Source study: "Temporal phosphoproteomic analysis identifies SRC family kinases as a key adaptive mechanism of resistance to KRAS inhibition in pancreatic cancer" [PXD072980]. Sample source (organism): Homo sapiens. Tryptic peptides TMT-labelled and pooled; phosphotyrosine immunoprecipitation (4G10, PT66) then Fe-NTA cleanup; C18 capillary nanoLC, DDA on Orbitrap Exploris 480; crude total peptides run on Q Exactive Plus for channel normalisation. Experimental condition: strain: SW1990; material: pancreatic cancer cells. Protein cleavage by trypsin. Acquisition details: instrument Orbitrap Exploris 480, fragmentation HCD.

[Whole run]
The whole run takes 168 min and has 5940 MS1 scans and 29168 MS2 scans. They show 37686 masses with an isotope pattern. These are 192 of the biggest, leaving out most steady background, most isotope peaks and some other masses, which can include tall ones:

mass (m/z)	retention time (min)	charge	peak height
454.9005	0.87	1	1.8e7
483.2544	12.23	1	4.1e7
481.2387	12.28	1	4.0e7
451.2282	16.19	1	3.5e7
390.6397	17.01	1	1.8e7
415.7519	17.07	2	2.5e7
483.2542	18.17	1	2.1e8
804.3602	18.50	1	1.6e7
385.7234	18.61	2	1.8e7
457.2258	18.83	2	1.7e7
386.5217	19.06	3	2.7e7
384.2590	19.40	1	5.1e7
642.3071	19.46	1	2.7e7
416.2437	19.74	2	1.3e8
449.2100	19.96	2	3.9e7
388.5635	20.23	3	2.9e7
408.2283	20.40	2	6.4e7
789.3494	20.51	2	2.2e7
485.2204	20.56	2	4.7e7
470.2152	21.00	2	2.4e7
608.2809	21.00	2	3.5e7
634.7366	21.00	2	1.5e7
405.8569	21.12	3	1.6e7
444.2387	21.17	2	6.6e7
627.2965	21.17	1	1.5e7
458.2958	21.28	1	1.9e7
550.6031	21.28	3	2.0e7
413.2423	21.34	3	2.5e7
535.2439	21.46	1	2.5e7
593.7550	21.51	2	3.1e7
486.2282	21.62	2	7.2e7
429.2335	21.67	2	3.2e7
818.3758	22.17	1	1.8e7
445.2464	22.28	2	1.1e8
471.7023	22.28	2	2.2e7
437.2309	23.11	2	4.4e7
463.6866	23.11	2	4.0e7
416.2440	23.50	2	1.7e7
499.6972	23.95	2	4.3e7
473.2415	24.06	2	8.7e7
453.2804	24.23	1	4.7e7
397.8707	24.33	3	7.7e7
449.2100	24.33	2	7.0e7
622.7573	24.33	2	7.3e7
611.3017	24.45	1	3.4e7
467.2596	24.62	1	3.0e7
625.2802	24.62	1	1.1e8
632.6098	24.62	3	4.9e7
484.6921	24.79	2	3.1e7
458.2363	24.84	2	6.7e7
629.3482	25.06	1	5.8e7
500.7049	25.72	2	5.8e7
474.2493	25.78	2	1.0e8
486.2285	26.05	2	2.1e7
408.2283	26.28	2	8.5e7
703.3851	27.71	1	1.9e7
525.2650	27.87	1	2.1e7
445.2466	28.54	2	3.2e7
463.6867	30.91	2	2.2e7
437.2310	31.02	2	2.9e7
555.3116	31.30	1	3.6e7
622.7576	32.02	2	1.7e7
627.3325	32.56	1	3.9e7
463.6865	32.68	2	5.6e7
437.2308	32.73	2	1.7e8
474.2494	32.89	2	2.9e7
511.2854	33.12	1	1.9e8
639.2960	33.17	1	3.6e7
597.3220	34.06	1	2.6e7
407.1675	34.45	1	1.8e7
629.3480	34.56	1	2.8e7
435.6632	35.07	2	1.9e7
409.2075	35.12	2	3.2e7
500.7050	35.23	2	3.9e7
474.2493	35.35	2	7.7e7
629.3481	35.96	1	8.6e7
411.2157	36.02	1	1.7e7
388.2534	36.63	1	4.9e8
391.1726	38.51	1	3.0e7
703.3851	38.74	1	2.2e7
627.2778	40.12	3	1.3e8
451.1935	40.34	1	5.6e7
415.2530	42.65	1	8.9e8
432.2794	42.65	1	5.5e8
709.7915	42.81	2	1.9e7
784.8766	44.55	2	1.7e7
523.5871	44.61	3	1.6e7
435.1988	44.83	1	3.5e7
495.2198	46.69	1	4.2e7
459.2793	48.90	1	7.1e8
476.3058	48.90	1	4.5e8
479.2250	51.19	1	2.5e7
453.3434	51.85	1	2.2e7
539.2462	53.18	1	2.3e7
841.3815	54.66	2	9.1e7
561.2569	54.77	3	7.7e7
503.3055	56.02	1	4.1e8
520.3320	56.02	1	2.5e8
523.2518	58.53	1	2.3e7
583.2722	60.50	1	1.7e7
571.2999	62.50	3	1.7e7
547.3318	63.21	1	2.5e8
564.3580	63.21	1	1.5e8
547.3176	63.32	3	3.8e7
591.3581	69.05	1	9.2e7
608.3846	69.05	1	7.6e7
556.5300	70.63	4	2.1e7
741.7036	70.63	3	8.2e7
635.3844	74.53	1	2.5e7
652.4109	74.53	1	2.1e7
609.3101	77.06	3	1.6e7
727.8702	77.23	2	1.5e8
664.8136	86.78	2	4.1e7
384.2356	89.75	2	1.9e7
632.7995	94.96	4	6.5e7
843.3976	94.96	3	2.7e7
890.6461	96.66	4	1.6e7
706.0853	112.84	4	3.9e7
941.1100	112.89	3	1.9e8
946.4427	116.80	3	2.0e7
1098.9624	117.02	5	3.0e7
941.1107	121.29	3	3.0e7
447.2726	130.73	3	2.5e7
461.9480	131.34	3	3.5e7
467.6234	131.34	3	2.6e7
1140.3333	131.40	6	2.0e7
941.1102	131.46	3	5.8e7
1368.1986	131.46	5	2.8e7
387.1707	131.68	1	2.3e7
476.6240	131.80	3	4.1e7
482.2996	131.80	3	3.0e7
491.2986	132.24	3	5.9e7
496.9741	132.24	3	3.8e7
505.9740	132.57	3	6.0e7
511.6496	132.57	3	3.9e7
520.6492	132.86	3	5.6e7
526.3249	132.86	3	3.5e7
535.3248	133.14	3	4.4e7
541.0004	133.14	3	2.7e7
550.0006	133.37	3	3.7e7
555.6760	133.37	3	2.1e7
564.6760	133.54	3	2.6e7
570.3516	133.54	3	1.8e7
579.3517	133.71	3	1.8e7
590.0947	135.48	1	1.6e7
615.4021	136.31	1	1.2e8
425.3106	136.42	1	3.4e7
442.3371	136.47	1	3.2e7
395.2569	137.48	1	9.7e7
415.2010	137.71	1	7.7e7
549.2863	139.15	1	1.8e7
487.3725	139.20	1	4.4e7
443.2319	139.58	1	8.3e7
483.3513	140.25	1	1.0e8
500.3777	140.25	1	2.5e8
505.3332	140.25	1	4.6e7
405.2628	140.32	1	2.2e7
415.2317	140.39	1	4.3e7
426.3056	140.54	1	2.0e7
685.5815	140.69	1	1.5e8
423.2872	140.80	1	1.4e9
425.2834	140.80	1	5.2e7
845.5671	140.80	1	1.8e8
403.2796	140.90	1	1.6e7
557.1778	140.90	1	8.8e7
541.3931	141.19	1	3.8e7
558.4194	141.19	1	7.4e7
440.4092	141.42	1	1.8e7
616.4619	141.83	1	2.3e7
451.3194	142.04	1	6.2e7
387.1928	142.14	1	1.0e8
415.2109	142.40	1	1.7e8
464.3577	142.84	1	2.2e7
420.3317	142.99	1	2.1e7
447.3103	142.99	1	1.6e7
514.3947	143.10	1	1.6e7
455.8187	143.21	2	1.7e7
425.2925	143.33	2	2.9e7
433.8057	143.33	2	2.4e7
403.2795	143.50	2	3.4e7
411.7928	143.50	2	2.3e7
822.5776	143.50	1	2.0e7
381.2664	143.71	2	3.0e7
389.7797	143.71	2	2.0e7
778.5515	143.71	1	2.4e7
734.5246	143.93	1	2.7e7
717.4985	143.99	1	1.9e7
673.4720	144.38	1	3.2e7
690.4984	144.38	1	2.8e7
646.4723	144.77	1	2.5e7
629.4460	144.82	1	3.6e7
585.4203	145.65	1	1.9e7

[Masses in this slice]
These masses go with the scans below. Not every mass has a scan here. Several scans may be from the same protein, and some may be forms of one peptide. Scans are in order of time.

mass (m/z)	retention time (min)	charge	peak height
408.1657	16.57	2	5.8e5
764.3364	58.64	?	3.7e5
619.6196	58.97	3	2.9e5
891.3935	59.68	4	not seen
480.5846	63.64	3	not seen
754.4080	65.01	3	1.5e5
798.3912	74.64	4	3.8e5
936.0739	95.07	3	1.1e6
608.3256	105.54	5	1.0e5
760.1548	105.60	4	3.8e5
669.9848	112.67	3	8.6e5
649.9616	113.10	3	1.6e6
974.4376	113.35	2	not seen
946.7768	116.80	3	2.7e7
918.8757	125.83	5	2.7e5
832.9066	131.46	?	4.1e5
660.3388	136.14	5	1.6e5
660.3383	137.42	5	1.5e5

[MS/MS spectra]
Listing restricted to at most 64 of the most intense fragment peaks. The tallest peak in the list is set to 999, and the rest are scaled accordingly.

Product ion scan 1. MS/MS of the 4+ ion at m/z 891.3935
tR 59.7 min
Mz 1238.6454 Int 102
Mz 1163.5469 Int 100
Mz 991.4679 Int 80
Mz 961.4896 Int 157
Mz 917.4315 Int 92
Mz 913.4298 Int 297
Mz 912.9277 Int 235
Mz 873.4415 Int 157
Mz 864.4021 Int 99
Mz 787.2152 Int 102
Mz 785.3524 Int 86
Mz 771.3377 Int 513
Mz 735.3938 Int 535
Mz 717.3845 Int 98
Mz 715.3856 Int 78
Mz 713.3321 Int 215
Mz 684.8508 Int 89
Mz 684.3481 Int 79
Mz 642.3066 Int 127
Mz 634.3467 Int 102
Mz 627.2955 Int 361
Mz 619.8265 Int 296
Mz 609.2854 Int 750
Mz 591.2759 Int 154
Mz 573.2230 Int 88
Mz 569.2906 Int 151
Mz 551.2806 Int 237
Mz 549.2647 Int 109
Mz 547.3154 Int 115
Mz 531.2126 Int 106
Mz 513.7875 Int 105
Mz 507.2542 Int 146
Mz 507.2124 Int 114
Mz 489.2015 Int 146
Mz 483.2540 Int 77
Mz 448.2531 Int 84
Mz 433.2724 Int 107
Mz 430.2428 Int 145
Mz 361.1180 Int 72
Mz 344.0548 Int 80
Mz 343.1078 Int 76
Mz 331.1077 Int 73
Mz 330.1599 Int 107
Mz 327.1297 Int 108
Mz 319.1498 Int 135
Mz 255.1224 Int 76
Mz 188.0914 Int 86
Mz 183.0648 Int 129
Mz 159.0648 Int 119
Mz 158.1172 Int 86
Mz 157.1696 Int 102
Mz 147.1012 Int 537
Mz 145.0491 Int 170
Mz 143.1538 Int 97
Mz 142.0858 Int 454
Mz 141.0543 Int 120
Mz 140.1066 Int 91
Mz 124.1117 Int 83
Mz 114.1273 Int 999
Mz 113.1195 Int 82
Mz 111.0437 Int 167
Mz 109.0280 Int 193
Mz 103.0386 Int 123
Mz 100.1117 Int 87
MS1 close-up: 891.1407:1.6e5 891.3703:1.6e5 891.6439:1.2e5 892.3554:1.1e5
Top candidate: (+304.21)-QNSTPESDY(+79.97)DNTPNDMEPDGMGSSRK(+304.21) picked at isotope +2
Match probability: 75%
Next best: (+304.21)-QNSTPESDYDNT(+79.97)PNDMEPDGMGSSRK(+304.21) picked at isotope +2, probability 10%
Ion assignments for the leading candidate: [(513.7875, "y7²⁺"), (1238.6454, "y9"), (619.8265, "y9²⁺"), (684.3481, "y10²⁺"), (864.4021, "y13²⁺"), (912.9277, "y14²⁺"), (433.2724, "b1"), (547.3154, "b2"), (634.3467, "b3"), (735.3938, "b4"), (961.4896, "b6"), (1163.5469, "b8"), (717.3845, "b4-H2O"), (684.8508, "y10²⁺+i"), (913.4298, "y14²⁺+i")]

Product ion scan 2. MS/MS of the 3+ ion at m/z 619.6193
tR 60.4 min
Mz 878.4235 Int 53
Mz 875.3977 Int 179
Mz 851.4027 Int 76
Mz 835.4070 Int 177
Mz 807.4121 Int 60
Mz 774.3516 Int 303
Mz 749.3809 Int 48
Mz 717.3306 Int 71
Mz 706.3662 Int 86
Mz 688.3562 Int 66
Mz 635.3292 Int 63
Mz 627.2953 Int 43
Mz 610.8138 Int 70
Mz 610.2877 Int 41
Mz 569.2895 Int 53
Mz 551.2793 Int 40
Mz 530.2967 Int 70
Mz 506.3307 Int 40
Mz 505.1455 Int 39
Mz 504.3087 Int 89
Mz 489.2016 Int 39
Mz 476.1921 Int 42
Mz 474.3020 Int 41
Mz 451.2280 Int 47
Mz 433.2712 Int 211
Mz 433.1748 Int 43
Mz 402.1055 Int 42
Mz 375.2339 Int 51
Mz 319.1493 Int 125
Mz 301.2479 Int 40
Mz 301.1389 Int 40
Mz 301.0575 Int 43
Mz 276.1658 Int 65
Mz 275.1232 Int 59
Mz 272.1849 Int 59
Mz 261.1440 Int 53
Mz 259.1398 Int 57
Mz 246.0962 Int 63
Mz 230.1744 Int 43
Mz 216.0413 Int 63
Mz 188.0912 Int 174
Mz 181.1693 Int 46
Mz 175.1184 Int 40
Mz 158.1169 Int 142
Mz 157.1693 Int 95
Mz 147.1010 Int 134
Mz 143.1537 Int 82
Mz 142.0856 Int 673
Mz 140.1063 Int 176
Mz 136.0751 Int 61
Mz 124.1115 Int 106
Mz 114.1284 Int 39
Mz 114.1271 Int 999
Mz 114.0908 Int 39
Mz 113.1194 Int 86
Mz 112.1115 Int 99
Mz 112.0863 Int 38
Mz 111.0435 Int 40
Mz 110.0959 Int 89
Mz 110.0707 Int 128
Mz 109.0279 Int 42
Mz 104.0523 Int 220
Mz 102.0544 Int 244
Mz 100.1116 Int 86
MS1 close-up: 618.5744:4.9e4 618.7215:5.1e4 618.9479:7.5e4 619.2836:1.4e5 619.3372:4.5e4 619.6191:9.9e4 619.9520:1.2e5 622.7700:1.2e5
Top candidate: (+304.21)-QADSEM(+15.99)TGY(+79.97)VVTR
Match probability: 99%
Ion assignments: [(175.1184, "y1"), (276.1658, "y2"), (375.2339, "y3"), (474.3020, "y4"), (717.3306, "y5"), (774.3516, "y6"), (875.3977, "y7"), (433.2712, "b1"), (504.3087, "b2"), (706.3662, "b4"), (835.4070, "b5"), (259.1398, "y2-NH3"), (688.3562, "b4-H2O"), (807.4121, "a5"), (402.1055, "int TGY(+79.97)"), (102.0544, "E immonium"), (104.0523, "M immonium"), (112.0863, "R-NH3 immonium"), (136.0751, "Y immonium"), (216.0413, "Y(ph) immonium")]

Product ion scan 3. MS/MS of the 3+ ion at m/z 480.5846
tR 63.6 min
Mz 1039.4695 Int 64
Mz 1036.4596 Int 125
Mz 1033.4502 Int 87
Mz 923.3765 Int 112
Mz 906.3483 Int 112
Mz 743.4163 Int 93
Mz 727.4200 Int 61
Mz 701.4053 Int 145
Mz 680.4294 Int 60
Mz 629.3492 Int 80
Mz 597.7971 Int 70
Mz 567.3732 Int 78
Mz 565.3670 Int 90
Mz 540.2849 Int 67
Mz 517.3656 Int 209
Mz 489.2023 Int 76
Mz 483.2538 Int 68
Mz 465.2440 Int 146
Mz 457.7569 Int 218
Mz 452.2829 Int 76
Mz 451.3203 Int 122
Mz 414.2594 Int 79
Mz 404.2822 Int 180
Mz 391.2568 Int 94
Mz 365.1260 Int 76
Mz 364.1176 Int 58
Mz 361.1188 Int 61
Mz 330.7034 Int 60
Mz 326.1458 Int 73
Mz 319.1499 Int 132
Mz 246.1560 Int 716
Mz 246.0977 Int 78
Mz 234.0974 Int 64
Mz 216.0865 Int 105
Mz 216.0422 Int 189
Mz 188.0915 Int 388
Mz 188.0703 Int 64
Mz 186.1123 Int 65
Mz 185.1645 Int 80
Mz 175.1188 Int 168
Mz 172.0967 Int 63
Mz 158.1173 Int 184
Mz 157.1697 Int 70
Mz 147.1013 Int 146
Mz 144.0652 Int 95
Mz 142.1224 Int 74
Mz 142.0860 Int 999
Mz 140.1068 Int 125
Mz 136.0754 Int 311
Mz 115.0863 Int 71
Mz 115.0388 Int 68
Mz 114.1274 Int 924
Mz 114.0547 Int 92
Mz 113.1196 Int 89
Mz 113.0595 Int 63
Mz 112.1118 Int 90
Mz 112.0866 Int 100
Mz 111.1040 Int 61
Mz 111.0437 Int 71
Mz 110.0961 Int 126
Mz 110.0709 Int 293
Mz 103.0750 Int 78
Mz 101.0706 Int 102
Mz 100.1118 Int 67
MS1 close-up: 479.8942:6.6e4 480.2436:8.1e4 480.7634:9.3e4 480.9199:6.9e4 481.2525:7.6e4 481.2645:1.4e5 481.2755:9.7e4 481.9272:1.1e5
Top candidate: (+304.21)-VLYY(+79.97)RDAR
Match probability: 90%
Next best: (+304.21)-VLY(+79.97)YRDAR, probability 5%
Ion assignments for the leading candidate: [(175.1188, "y1"), (246.1560, "y2"), (923.3765, "y6"), (1036.4596, "y7"), (404.2822, "b1"), (517.3656, "b2"), (680.4294, "b3"), (540.2849, "b5²⁺"), (597.7971, "b6²⁺"), (906.3483, "y6-NH3"), (112.0866, "R-NH3 immonium"), (136.0754, "Y immonium"), (216.0422, "Y(ph) immonium")]

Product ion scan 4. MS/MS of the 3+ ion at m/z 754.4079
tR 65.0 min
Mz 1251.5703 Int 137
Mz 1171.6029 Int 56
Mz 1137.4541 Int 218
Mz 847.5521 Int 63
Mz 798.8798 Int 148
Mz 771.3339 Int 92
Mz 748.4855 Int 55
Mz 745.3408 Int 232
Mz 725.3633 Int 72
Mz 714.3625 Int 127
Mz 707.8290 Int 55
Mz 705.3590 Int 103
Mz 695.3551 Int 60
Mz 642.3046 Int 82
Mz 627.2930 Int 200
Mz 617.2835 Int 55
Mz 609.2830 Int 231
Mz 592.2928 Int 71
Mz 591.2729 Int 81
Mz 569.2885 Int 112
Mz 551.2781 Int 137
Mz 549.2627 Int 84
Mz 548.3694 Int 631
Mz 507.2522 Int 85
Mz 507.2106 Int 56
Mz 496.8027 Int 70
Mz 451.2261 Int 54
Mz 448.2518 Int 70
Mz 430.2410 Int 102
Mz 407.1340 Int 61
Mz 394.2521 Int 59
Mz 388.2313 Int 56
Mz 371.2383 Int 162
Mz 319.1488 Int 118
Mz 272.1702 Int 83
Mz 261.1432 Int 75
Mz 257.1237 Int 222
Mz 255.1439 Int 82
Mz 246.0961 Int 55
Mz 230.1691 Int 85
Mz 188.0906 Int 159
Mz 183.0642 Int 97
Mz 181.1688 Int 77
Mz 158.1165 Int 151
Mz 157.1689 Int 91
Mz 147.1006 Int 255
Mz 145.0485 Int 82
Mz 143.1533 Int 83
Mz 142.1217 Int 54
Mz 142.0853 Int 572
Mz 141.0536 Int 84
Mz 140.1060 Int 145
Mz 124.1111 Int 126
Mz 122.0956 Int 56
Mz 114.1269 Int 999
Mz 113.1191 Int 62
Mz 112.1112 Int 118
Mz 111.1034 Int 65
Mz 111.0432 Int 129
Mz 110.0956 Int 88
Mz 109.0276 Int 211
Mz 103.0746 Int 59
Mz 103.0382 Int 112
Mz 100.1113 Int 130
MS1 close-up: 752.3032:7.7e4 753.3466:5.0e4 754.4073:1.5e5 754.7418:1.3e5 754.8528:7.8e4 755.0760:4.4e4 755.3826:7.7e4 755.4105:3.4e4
Top candidate: (+304.21)-M(+15.99)K(+304.21)GDY(+79.97)DVTVPK(+304.21)
Match probability: 90%
Ion assignments: [(548.3694, "y2"), (748.4855, "y4"), (847.5521, "y5"), (707.8290, "b6²⁺"), (798.8798, "b8-H2O²⁺")]

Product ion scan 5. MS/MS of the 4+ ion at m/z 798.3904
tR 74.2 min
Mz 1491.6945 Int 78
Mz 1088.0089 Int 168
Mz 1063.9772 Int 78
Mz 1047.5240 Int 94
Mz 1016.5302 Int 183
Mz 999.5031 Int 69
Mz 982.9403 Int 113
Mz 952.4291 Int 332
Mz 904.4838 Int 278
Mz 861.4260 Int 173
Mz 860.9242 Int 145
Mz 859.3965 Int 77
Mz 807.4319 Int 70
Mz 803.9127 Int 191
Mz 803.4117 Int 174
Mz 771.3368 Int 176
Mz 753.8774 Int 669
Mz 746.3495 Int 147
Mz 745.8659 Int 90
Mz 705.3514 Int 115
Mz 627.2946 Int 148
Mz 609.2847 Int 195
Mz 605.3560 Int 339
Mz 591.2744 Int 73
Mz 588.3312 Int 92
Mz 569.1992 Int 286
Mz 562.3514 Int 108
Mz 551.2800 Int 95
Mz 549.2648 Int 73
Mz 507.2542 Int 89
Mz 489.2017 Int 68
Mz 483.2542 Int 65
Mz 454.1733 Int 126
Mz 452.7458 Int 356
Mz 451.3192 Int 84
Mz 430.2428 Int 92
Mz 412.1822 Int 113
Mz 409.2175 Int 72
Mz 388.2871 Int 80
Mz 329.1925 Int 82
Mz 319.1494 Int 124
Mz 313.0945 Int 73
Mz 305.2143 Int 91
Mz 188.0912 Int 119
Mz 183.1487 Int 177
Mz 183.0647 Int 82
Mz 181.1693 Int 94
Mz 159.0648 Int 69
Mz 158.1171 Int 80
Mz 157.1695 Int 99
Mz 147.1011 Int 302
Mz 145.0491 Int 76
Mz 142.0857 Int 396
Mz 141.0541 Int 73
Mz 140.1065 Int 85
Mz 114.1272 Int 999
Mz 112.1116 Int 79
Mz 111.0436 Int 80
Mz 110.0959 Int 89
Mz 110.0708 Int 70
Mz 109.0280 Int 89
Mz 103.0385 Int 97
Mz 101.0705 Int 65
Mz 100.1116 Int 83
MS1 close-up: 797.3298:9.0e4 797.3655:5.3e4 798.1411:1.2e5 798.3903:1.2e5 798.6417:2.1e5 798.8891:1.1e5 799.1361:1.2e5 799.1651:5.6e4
Top candidate: (+304.21)-YC(+57.02)RPESQEHPEADPGSAAPY(+79.97)LK(+304.21)
Match probability: 90%
Ion assignments: [(451.3192, "y1"), (807.4319, "y3"), (904.4838, "y4"), (452.7458, "y4²⁺"), (549.2648, "b6²⁺"), (1491.6945, "b9"), (746.3495, "b9²⁺"), (859.3965, "b11²⁺"), (952.4291, "b13²⁺"), (1063.9772, "b16-H2O²⁺"), (101.0705, "Q immonium"), (110.0708, "H immonium"), (305.2143, "whole tag")]

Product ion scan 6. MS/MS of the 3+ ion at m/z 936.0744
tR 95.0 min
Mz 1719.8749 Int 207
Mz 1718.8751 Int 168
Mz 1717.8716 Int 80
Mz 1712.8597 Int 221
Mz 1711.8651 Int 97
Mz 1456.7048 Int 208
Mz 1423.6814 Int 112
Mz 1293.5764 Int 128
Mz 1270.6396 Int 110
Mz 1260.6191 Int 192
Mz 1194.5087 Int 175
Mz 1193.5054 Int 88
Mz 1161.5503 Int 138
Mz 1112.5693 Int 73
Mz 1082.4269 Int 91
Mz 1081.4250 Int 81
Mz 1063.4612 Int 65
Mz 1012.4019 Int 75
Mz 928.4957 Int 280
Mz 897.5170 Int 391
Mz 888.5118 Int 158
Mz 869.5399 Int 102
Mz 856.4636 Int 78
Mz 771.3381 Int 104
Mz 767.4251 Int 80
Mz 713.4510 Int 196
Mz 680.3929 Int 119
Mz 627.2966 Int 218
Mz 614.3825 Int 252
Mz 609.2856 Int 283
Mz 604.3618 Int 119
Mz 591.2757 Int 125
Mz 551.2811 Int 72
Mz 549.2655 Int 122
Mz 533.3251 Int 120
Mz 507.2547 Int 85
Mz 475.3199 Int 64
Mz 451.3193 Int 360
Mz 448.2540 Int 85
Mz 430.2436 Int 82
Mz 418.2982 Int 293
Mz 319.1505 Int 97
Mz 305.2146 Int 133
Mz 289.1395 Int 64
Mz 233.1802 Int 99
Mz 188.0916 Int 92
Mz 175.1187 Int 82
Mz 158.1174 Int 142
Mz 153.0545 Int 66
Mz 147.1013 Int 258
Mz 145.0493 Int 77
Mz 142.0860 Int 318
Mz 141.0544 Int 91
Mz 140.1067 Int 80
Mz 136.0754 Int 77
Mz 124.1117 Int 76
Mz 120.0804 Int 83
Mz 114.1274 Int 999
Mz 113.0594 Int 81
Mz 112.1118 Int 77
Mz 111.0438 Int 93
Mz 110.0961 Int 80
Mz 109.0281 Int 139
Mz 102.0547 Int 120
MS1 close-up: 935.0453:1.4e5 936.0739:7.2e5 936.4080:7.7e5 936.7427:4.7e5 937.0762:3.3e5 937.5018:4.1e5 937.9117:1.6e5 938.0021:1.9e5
Top candidate: (+304.21)-EVFSSC(+57.02)SSEVVLSGDDEEY(+79.97)QR
Match probability: 30%
Next best: (+304.21)-EVFSSC(+57.02)SSEVVLS(+79.97)GDDEEYQR, probability 10%; (+304.21)-EVFSS(+79.97)C(+57.02)SSEVVLSGDDEEYQR, probability 10%; (+304.21)-EVFSSC(+57.02)S(+79.97)SEVVLSGDDEEYQR, probability 5%; another sequence or form, probability 45%
Ion assignments for the leading candidate: [(175.1187, "y1"), (533.3251, "b2"), (680.3929, "b3"), (767.4251, "b4"), (102.0547, "E immonium"), (120.0804, "F immonium"), (136.0754, "Y immonium"), (305.2146, "whole tag")]

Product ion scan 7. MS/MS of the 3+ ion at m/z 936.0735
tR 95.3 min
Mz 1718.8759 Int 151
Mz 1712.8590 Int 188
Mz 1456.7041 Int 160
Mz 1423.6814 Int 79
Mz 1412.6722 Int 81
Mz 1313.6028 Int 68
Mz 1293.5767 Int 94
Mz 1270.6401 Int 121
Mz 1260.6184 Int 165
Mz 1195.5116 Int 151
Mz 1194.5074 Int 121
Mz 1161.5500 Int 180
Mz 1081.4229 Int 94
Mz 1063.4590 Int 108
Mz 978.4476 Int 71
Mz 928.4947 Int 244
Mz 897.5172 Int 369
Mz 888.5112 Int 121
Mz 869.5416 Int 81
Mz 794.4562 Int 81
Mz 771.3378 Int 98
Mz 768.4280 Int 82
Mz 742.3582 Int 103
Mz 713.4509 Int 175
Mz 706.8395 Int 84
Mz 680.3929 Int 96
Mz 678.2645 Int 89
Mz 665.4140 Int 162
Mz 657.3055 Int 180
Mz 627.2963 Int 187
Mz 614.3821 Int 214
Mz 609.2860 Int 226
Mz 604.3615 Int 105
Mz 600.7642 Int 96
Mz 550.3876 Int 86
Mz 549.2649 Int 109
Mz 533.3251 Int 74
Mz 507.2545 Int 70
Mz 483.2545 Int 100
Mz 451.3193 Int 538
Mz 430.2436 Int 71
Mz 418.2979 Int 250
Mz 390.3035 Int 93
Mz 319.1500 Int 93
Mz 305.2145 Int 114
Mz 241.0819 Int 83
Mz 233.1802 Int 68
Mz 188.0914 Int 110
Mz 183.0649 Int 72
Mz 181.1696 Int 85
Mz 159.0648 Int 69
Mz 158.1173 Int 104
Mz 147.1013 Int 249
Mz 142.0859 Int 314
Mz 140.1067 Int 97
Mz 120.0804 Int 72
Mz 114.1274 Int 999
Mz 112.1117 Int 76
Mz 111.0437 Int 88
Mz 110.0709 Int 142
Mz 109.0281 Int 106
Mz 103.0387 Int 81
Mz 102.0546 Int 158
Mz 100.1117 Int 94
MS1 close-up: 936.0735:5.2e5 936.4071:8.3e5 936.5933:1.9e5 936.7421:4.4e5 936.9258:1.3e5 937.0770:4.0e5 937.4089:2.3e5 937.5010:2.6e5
Top candidate: (+304.21)-EVFSSC(+57.02)SSEVVLSGDDEEY(+79.97)QR
Match probability: 50%
Next best: another sequence or form, probability 50%
Ion assignments: [(533.3251, "b2"), (680.3929, "b3"), (102.0546, "E immonium"), (120.0804, "F immonium"), (305.2145, "whole tag")]

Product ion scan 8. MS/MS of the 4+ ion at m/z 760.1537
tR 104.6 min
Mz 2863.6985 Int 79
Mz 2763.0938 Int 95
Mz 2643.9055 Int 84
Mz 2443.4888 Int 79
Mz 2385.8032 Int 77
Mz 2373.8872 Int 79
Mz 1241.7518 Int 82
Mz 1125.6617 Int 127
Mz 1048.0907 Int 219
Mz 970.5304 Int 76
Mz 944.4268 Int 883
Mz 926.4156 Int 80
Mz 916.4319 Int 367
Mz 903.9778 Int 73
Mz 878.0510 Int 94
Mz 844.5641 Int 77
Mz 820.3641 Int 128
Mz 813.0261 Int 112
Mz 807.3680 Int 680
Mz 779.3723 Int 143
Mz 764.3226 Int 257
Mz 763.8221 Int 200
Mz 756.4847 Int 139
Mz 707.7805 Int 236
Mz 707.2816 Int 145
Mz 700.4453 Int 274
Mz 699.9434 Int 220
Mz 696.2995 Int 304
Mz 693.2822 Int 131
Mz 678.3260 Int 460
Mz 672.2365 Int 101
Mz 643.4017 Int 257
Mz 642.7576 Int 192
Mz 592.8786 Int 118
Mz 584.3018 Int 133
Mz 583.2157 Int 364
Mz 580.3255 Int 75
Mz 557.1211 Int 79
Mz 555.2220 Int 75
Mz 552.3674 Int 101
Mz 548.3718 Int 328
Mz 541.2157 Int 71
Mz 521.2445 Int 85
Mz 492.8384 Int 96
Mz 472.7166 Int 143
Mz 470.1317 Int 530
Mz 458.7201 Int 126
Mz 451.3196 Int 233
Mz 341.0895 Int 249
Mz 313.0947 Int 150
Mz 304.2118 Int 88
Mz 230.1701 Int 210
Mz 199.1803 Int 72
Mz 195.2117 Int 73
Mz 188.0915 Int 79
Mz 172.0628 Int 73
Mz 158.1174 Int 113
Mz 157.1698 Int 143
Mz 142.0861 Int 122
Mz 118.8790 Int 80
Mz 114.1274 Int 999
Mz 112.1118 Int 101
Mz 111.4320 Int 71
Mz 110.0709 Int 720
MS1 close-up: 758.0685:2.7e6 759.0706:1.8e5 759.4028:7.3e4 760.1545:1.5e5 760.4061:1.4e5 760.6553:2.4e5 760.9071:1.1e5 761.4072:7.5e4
Top candidate: (+304.21)-EEDEHPY(+79.97)ELLLTAETK(+304.21)K(+304.21)
Match probability: 98%
Ion assignments: [(451.3196, "y1"), (492.8384, "y3²⁺"), (592.8786, "y5²⁺"), (643.4017, "y6²⁺"), (699.9434, "y7²⁺"), (756.4847, "y8²⁺"), (813.0261, "y9²⁺"), (678.3260, "b3"), (807.3680, "b4"), (944.4268, "b5"), (472.7166, "b5²⁺"), (521.2445, "b6²⁺"), (642.7576, "b7²⁺"), (707.2816, "b8²⁺"), (763.8221, "b9²⁺"), (820.3641, "b10²⁺"), (926.4156, "b5-H2O"), (779.3723, "a4"), (916.4319, "a5"), (470.1317, "int PY(+79.97)E"), (583.2157, "int PY(+79.97)EL"), (696.2995, "int PY(+79.97)ELL"), (110.0709, "H immonium"), (700.4453, "y7²⁺+i"), (707.7805, "b8²⁺+i"), (764.3226, "b9²⁺+i")]

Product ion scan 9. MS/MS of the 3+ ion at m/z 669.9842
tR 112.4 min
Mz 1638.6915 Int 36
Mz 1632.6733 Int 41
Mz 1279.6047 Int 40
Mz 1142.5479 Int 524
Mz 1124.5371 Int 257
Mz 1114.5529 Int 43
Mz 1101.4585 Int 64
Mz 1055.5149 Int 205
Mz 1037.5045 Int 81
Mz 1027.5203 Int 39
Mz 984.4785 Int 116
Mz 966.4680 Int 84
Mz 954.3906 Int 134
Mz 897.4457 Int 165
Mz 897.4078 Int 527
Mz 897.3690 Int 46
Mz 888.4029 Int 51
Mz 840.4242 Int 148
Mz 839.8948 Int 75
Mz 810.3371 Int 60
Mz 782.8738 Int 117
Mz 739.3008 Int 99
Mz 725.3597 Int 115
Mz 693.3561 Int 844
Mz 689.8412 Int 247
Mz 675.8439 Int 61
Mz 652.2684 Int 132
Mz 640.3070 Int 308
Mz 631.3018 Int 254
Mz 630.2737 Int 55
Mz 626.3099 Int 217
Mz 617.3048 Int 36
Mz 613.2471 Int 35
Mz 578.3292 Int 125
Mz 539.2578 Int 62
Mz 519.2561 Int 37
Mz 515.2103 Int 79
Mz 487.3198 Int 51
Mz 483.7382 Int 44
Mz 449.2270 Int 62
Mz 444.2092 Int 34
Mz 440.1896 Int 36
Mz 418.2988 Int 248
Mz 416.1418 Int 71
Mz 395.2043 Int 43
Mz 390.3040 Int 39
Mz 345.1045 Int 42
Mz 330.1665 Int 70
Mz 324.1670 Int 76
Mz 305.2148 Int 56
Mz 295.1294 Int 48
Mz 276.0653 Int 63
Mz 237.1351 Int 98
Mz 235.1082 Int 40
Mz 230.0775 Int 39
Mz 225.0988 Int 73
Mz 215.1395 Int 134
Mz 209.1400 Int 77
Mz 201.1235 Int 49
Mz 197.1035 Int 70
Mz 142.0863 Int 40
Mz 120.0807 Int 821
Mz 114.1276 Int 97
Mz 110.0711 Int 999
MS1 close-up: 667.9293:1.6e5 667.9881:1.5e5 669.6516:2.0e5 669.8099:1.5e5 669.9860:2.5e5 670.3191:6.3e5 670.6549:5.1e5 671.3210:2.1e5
Top candidate: unknown

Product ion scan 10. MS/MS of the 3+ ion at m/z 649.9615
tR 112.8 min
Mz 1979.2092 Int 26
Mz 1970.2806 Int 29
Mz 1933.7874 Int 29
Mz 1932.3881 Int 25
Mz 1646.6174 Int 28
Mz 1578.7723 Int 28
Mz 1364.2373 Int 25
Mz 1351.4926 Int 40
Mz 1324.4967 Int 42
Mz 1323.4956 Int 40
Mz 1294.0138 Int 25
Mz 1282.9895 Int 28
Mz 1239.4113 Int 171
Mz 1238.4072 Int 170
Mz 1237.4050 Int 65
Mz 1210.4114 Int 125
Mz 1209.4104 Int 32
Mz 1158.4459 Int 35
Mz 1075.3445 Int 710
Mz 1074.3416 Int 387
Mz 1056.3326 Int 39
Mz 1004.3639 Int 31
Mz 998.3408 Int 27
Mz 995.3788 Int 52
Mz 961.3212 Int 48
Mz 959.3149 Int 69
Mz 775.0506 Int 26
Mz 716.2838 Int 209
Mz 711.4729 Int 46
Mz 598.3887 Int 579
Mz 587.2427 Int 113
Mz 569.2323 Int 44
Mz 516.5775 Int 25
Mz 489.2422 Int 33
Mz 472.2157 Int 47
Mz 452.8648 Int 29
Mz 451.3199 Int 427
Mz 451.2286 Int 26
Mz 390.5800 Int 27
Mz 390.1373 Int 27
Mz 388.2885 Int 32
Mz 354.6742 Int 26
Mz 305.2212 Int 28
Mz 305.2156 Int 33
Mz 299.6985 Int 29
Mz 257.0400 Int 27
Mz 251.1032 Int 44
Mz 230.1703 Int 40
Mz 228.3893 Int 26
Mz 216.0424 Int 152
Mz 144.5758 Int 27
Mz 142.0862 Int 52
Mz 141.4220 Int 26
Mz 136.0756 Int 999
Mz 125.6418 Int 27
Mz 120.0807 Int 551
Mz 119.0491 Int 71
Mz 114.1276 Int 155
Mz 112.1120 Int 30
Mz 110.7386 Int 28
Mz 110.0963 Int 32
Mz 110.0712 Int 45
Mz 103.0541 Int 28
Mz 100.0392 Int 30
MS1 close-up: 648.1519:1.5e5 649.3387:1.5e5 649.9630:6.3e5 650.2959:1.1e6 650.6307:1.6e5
Top candidate: (+42.01)-GTRDDEY(+79.97)DYLFK(+304.21)
Match probability: 99%
Ion assignments: [(451.3199, "y1"), (598.3887, "y2"), (299.6985, "y2²⁺"), (711.4729, "y3"), (100.0392, "b1"), (472.2157, "b4"), (587.2427, "b5"), (716.2838, "b6"), (959.3149, "b7"), (1074.3416, "b8"), (1237.4050, "b9"), (569.2323, "b5-H2O"), (1056.3326, "b8-H2O"), (1209.4104, "a9"), (120.0807, "F immonium"), (136.0756, "Y immonium"), (216.0424, "Y(ph) immonium"), (305.2156, "whole tag")]

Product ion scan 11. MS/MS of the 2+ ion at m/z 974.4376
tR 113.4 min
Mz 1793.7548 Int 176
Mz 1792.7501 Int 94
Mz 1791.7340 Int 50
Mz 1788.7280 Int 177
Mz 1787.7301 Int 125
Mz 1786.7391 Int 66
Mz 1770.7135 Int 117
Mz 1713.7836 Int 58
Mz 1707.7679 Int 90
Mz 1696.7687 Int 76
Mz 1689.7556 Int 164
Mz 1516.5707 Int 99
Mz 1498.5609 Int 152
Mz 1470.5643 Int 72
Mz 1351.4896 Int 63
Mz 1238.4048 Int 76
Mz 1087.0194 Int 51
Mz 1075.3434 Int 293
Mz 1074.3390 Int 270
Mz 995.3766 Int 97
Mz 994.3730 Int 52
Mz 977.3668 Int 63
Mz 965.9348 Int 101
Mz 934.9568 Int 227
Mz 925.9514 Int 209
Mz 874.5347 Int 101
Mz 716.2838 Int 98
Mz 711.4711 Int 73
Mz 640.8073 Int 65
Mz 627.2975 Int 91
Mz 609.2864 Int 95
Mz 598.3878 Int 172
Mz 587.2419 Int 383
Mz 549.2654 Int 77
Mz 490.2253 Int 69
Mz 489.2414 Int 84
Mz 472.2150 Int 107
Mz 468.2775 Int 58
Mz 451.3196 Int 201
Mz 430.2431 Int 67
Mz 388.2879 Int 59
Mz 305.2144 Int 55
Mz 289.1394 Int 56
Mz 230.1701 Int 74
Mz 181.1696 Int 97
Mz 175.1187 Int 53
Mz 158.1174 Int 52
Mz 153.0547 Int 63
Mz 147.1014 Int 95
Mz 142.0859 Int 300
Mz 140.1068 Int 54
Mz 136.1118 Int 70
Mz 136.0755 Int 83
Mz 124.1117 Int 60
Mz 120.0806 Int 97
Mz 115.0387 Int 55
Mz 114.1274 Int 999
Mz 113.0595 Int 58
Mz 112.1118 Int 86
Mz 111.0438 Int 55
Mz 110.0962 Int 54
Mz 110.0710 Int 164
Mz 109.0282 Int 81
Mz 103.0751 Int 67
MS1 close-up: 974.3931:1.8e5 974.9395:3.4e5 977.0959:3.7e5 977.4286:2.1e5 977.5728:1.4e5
The same neutral mass as scan 10, in a different charge state. The peaks in common include scan 10's b4, b5, b6, b8, y1, y2 and y3.
Top candidate: (+42.01)-GTRDDEY(+79.97)DYLFK(+304.21)
Match probability: 98%
Ion assignments: [(451.3196, "y1"), (598.3878, "y2"), (711.4711, "y3"), (874.5347, "y4"), (472.2150, "b4"), (587.2419, "b5"), (716.2838, "b6"), (1074.3390, "b8"), (120.0806, "F immonium"), (136.0755, "Y immonium"), (305.2144, "whole tag"), (1075.3434, "b8+i")]

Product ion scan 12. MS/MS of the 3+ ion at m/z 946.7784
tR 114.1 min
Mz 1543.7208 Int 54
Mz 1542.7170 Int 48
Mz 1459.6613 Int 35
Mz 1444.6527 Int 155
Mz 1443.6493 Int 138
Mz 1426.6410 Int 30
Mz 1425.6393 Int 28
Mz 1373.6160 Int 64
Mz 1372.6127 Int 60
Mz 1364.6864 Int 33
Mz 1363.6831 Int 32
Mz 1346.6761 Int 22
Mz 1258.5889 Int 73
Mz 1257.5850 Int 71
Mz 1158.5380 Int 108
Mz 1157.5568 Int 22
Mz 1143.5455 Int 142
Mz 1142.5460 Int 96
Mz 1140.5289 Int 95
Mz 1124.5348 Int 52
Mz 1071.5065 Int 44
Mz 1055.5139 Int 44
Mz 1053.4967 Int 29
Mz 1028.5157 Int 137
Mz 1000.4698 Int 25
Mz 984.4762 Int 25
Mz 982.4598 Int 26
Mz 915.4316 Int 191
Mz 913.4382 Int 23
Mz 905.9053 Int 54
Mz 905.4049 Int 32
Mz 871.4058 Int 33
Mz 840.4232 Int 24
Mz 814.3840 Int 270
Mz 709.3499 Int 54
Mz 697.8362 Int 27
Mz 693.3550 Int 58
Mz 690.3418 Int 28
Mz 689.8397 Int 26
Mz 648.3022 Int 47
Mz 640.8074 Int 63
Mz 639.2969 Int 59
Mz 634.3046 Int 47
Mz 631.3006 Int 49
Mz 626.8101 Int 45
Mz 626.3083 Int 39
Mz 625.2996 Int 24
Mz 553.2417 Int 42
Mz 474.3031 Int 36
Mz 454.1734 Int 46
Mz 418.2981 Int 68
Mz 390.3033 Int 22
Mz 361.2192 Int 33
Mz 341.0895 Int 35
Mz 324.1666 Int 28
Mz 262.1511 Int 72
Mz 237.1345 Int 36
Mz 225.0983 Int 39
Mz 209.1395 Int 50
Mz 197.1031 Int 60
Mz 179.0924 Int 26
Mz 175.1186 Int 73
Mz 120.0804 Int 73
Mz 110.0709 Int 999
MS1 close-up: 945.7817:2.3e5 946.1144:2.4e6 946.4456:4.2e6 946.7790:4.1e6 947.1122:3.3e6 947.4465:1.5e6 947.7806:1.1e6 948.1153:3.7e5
Top candidate: (+304.21)-GMGDHAFHTNARDALNVS(+79.97)QAWR
Match probability: 85%
Next best: another sequence or form, probability 15%
Ion assignments: [(175.1186, "y1"), (1053.4967, "y8"), (1124.5348, "y9"), (1157.5568, "b8"), (1258.5889, "b9"), (1372.6127, "b10"), (1443.6493, "b11"), (1425.6393, "b11-H2O"), (1426.6410, "b11-NH3"), (110.0709, "H immonium"), (120.0804, "F immonium"), (1373.6160, "b10+i"), (1444.6527, "b11+i")]

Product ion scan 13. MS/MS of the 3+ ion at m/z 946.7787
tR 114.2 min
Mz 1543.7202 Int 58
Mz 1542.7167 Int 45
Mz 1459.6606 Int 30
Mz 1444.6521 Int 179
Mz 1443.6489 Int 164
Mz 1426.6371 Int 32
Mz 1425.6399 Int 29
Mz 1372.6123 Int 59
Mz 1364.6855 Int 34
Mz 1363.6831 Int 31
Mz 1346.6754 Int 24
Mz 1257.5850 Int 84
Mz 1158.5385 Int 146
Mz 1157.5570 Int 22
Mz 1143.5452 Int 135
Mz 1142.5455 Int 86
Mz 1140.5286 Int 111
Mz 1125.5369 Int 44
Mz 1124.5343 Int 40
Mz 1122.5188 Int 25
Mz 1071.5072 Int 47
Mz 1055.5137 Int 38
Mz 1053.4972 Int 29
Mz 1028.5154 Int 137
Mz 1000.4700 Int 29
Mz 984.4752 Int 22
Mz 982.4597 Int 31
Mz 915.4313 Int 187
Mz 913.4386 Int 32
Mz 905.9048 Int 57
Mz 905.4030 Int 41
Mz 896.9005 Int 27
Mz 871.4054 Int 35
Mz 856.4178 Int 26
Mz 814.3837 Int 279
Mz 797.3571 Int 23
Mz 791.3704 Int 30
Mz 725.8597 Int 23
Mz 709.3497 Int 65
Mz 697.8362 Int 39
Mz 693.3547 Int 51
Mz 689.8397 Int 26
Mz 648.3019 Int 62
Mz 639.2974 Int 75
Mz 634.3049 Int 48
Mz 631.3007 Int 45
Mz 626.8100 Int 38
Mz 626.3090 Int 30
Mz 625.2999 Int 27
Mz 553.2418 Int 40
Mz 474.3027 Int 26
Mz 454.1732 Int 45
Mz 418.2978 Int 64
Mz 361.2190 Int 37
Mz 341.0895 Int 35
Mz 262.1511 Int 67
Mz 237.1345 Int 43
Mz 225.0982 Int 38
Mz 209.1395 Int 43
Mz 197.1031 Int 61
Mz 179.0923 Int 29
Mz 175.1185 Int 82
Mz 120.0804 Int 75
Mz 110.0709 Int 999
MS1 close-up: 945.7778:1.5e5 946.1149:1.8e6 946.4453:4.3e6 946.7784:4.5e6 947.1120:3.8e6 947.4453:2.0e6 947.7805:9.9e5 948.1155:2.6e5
Same precursor as scan 12 and at about the same time. The peaks in common include scan 12's b8, b10, b11, y1, y8 and y9.
Top candidate: (+304.21)-GMGDHAFHTNARDALNVS(+79.97)QAWR
Match probability: 85%
Next best: another sequence or form, probability 15%
Ion assignments: [(175.1185, "y1"), (1053.4972, "y8"), (1124.5343, "y9"), (1157.5570, "b8"), (1372.6123, "b10"), (1443.6489, "b11"), (1425.6399, "b11-H2O"), (1426.6371, "b11-NH3"), (110.0709, "H immonium"), (120.0804, "F immonium"), (1125.5369, "y9+i"), (1444.6521, "b11+i")]

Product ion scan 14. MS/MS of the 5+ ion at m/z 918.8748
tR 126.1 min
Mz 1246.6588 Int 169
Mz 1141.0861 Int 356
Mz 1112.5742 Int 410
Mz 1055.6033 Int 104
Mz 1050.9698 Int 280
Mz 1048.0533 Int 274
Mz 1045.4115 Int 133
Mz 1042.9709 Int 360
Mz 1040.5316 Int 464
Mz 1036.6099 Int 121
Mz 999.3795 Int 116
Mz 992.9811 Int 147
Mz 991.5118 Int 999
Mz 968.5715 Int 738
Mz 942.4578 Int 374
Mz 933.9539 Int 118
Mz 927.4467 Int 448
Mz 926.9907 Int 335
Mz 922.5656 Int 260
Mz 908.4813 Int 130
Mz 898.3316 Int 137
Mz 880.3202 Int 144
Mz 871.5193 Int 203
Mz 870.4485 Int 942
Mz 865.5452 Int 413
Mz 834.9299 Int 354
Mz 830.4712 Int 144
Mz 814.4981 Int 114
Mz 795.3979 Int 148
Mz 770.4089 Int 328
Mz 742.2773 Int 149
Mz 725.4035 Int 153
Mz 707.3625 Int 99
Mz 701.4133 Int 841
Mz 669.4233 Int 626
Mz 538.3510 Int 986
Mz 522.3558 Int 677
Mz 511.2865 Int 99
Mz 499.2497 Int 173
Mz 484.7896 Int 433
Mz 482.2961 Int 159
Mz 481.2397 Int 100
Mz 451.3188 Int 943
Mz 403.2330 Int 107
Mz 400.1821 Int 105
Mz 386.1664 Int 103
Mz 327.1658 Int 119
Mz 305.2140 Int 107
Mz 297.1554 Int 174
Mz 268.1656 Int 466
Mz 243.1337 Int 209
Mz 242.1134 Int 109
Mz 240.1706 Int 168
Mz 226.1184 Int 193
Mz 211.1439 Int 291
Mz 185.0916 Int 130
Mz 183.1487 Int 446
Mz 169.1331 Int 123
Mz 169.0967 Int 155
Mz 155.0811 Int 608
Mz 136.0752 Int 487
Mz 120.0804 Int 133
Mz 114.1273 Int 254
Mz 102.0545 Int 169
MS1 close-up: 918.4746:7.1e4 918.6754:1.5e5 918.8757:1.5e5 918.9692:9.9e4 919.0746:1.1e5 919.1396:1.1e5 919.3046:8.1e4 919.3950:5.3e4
Top candidate: (+304.21)-K(+304.21)LDDQSEDEALELEGPLITPGSGSIY(+79.97)SSPGLYSK(+304.21) picked at isotope +2
Match probability: 98%
Ion assignments: [(451.3188, "y1"), (538.3510, "y2"), (701.4133, "y3"), (814.4981, "y4"), (871.5193, "y5"), (968.5715, "y6"), (484.7896, "y6²⁺"), (1055.6033, "y7"), (942.4578, "y15²⁺"), (992.9811, "y16²⁺"), (770.4089, "b8²⁺"), (834.9299, "b9²⁺"), (870.4485, "b10²⁺"), (926.9907, "b11²⁺"), (991.5118, "b12²⁺"), (1048.0533, "b13²⁺"), (1112.5742, "b14²⁺"), (1141.0861, "b15²⁺"), (155.0811, "int GP"), (183.1487, "int PL-CO"), (185.0916, "int SP"), (211.1439, "int PL"), (242.1134, "int PGS"), (243.1337, "int LE"), (268.1656, "int GPL"), (386.1664, "int PGSGS"), (499.2497, "int PGSGSI"), (102.0545, "E immonium"), (136.0752, "Y immonium"), (305.2140, "whole tag")]

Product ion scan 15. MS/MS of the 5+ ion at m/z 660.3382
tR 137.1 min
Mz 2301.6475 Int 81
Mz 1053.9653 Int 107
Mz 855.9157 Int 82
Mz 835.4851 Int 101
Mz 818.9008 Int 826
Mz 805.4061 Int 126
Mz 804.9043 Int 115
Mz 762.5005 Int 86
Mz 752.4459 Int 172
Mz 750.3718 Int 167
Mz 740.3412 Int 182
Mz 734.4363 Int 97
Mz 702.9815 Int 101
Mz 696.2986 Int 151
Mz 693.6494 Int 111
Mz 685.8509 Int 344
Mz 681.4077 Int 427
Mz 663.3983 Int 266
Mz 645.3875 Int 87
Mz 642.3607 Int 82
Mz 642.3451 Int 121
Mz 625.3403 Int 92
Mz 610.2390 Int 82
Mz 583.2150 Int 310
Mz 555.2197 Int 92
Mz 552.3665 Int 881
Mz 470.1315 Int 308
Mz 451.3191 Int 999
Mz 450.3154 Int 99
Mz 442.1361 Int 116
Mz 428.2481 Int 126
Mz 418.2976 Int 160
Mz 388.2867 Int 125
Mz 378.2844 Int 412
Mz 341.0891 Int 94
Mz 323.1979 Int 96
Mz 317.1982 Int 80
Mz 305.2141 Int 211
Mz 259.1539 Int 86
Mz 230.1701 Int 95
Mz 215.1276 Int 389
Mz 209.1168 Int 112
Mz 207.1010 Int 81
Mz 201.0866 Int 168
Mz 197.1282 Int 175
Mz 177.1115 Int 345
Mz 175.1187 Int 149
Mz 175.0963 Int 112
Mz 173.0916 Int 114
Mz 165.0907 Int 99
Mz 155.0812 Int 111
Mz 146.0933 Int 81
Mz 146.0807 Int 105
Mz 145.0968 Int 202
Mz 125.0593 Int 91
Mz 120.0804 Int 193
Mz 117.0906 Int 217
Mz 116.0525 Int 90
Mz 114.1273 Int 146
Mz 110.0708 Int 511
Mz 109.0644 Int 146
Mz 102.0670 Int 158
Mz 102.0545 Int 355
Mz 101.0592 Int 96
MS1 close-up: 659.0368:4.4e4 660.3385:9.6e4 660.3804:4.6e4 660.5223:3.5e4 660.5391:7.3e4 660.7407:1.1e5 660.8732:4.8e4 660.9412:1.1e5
Top candidate: (+304.21)-IHGSAAREEDEHPY(+79.97)ELLLTAETK(+304.21)
Match probability: 60%
Next best: (+304.21)-IHGSAAREEDEHPYELLLT(+79.97)AETK(+304.21), probability 30%
Ion assignments for the leading candidate: [(451.3191, "y1"), (552.3665, "y2"), (681.4077, "y3"), (752.4459, "y4"), (418.2976, "b1"), (685.8509, "b10²⁺"), (750.3718, "b11²⁺"), (818.9008, "b12²⁺"), (740.3412, "b16³⁺"), (663.3983, "y3-H2O"), (734.4363, "y4-H2O"), (835.4851, "y5-H2O"), (145.0968, "int TA-CO"), (155.0812, "int TA-H2O"), (173.0916, "int TA"), (201.0866, "int AE"), (341.0891, "int PY(+79.97)"), (470.1315, "int PY(+79.97)E"), (583.2150, "int PY(+79.97)EL"), (696.2986, "int PY(+79.97)ELL"), (102.0545, "E immonium"), (110.0708, "H immonium"), (305.2141, "whole tag")]

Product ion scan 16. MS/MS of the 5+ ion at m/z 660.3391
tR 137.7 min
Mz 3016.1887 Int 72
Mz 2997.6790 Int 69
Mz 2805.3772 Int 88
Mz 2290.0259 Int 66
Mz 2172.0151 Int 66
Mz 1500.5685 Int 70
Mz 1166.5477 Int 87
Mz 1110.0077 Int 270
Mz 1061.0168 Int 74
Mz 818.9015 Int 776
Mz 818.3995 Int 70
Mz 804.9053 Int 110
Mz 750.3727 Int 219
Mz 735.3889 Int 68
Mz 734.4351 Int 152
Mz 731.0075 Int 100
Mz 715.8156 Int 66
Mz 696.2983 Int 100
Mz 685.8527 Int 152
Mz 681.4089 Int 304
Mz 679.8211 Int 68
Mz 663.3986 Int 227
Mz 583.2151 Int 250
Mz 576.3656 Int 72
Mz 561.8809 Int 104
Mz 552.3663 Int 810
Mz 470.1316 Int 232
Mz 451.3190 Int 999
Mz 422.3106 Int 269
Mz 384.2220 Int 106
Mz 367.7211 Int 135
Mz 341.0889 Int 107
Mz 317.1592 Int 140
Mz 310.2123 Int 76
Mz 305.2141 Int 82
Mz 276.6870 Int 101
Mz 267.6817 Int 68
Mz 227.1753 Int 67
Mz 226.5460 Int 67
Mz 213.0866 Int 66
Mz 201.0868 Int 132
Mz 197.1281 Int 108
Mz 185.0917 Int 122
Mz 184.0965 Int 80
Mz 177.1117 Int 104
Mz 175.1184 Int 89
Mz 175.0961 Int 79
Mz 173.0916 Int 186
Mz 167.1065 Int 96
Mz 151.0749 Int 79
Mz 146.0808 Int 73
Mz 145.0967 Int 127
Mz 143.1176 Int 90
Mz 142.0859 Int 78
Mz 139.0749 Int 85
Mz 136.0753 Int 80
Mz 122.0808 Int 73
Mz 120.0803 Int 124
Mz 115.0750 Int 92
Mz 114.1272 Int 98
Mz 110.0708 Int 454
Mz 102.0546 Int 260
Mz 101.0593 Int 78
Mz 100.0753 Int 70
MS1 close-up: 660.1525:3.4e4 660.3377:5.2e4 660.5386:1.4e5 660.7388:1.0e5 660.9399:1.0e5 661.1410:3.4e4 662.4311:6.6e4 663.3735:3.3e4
Top candidate: (+304.21)-IHGSAAREEDEHPY(+79.97)ELLLTAETK(+304.21)
Match probability: 90%
Ion assignments: [(451.3190, "y1"), (552.3663, "y2"), (276.6870, "y2²⁺"), (681.4089, "y3"), (685.8527, "b10²⁺"), (750.3727, "b11²⁺"), (818.9015, "b12²⁺"), (1110.0077, "b16²⁺"), (1166.5477, "b17²⁺"), (267.6817, "y2-H2O²⁺"), (663.3986, "y3-H2O"), (734.4351, "y4-H2O"), (367.7211, "y4-H2O²⁺"), (145.0967, "int TA-CO"), (173.0916, "int TA"), (201.0868, "int AE"), (227.1753, "int LL"), (341.0889, "int PY(+79.97)"), (470.1316, "int PY(+79.97)E"), (583.2151, "int PY(+79.97)EL"), (696.2983, "int PY(+79.97)ELL"), (102.0546, "E immonium"), (110.0708, "H immonium"), (136.0753, "Y immonium"), (305.2141, "whole tag")]

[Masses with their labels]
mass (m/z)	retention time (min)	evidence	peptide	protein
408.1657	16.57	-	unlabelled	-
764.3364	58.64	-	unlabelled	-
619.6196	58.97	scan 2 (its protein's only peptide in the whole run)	(+304.21)-QADSEM(+15.99)TGY(+79.97)VVTR	MAPK12 (rests on one peptide)
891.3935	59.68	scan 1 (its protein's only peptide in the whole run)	(+304.21)-QNSTPESDY(+79.97)DNTPNDMEPDGMGSSRK(+304.21) picked at isotope +2 (site uncertain)	GIT2 (rests on one peptide)
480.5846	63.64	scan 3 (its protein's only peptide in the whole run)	(+304.21)-VLYY(+79.97)RDAR (site uncertain)	PSMB4 (rests on one peptide)
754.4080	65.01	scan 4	(+304.21)-M(+15.99)K(+304.21)GDY(+79.97)DVTVPK(+304.21)	AHNAK
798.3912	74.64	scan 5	(+304.21)-YC(+57.02)RPESQEHPEADPGSAAPY(+79.97)LK(+304.21)	STAT3
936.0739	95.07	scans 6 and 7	(+304.21)-EVFSSC(+57.02)SSEVVLSGDDEEY(+79.97)QR (uncertain)	AHNAK, if the peptide is right
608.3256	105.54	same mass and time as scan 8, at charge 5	(+304.21)-EEDEHPY(+79.97)ELLLTAETK(+304.21)K(+304.21)	ANKS1A
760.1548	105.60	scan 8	(+304.21)-EEDEHPY(+79.97)ELLLTAETK(+304.21)K(+304.21)	ANKS1A
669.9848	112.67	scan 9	unlabelled	-
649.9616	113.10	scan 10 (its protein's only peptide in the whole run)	(+42.01)-GTRDDEY(+79.97)DYLFK(+304.21)	RAB11B (or a close relative) (rests on one peptide)
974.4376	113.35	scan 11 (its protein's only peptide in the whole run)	(+42.01)-GTRDDEY(+79.97)DYLFK(+304.21)	RAB11B (or a close relative) (rests on one peptide)
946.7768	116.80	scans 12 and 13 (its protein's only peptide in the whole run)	(+304.21)-GMGDHAFHTNARDALNVS(+79.97)QAWR	CHST4 (rests on one peptide)
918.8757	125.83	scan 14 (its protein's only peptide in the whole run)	(+304.21)-K(+304.21)LDDQSEDEALELEGPLITPGSGSIY(+79.97)SSPGLYSK(+304.21) picked at isotope +2	FERMT2 (rests on one peptide)
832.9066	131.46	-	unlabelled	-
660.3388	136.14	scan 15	(+304.21)-IHGSAAREEDEHPY(+79.97)ELLLTAETK(+304.21) (site uncertain)	ANKS1A
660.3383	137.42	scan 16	(+304.21)-IHGSAAREEDEHPY(+79.97)ELLLTAETK(+304.21)	ANKS1A

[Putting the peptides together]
- Scans 8, 15 and 16: 2 peptides of Ankyrin repeat and SAM domain-containing protein 1A (ANKS1A, Q92625). These scans cover residues 442-465 of its 1134 residues.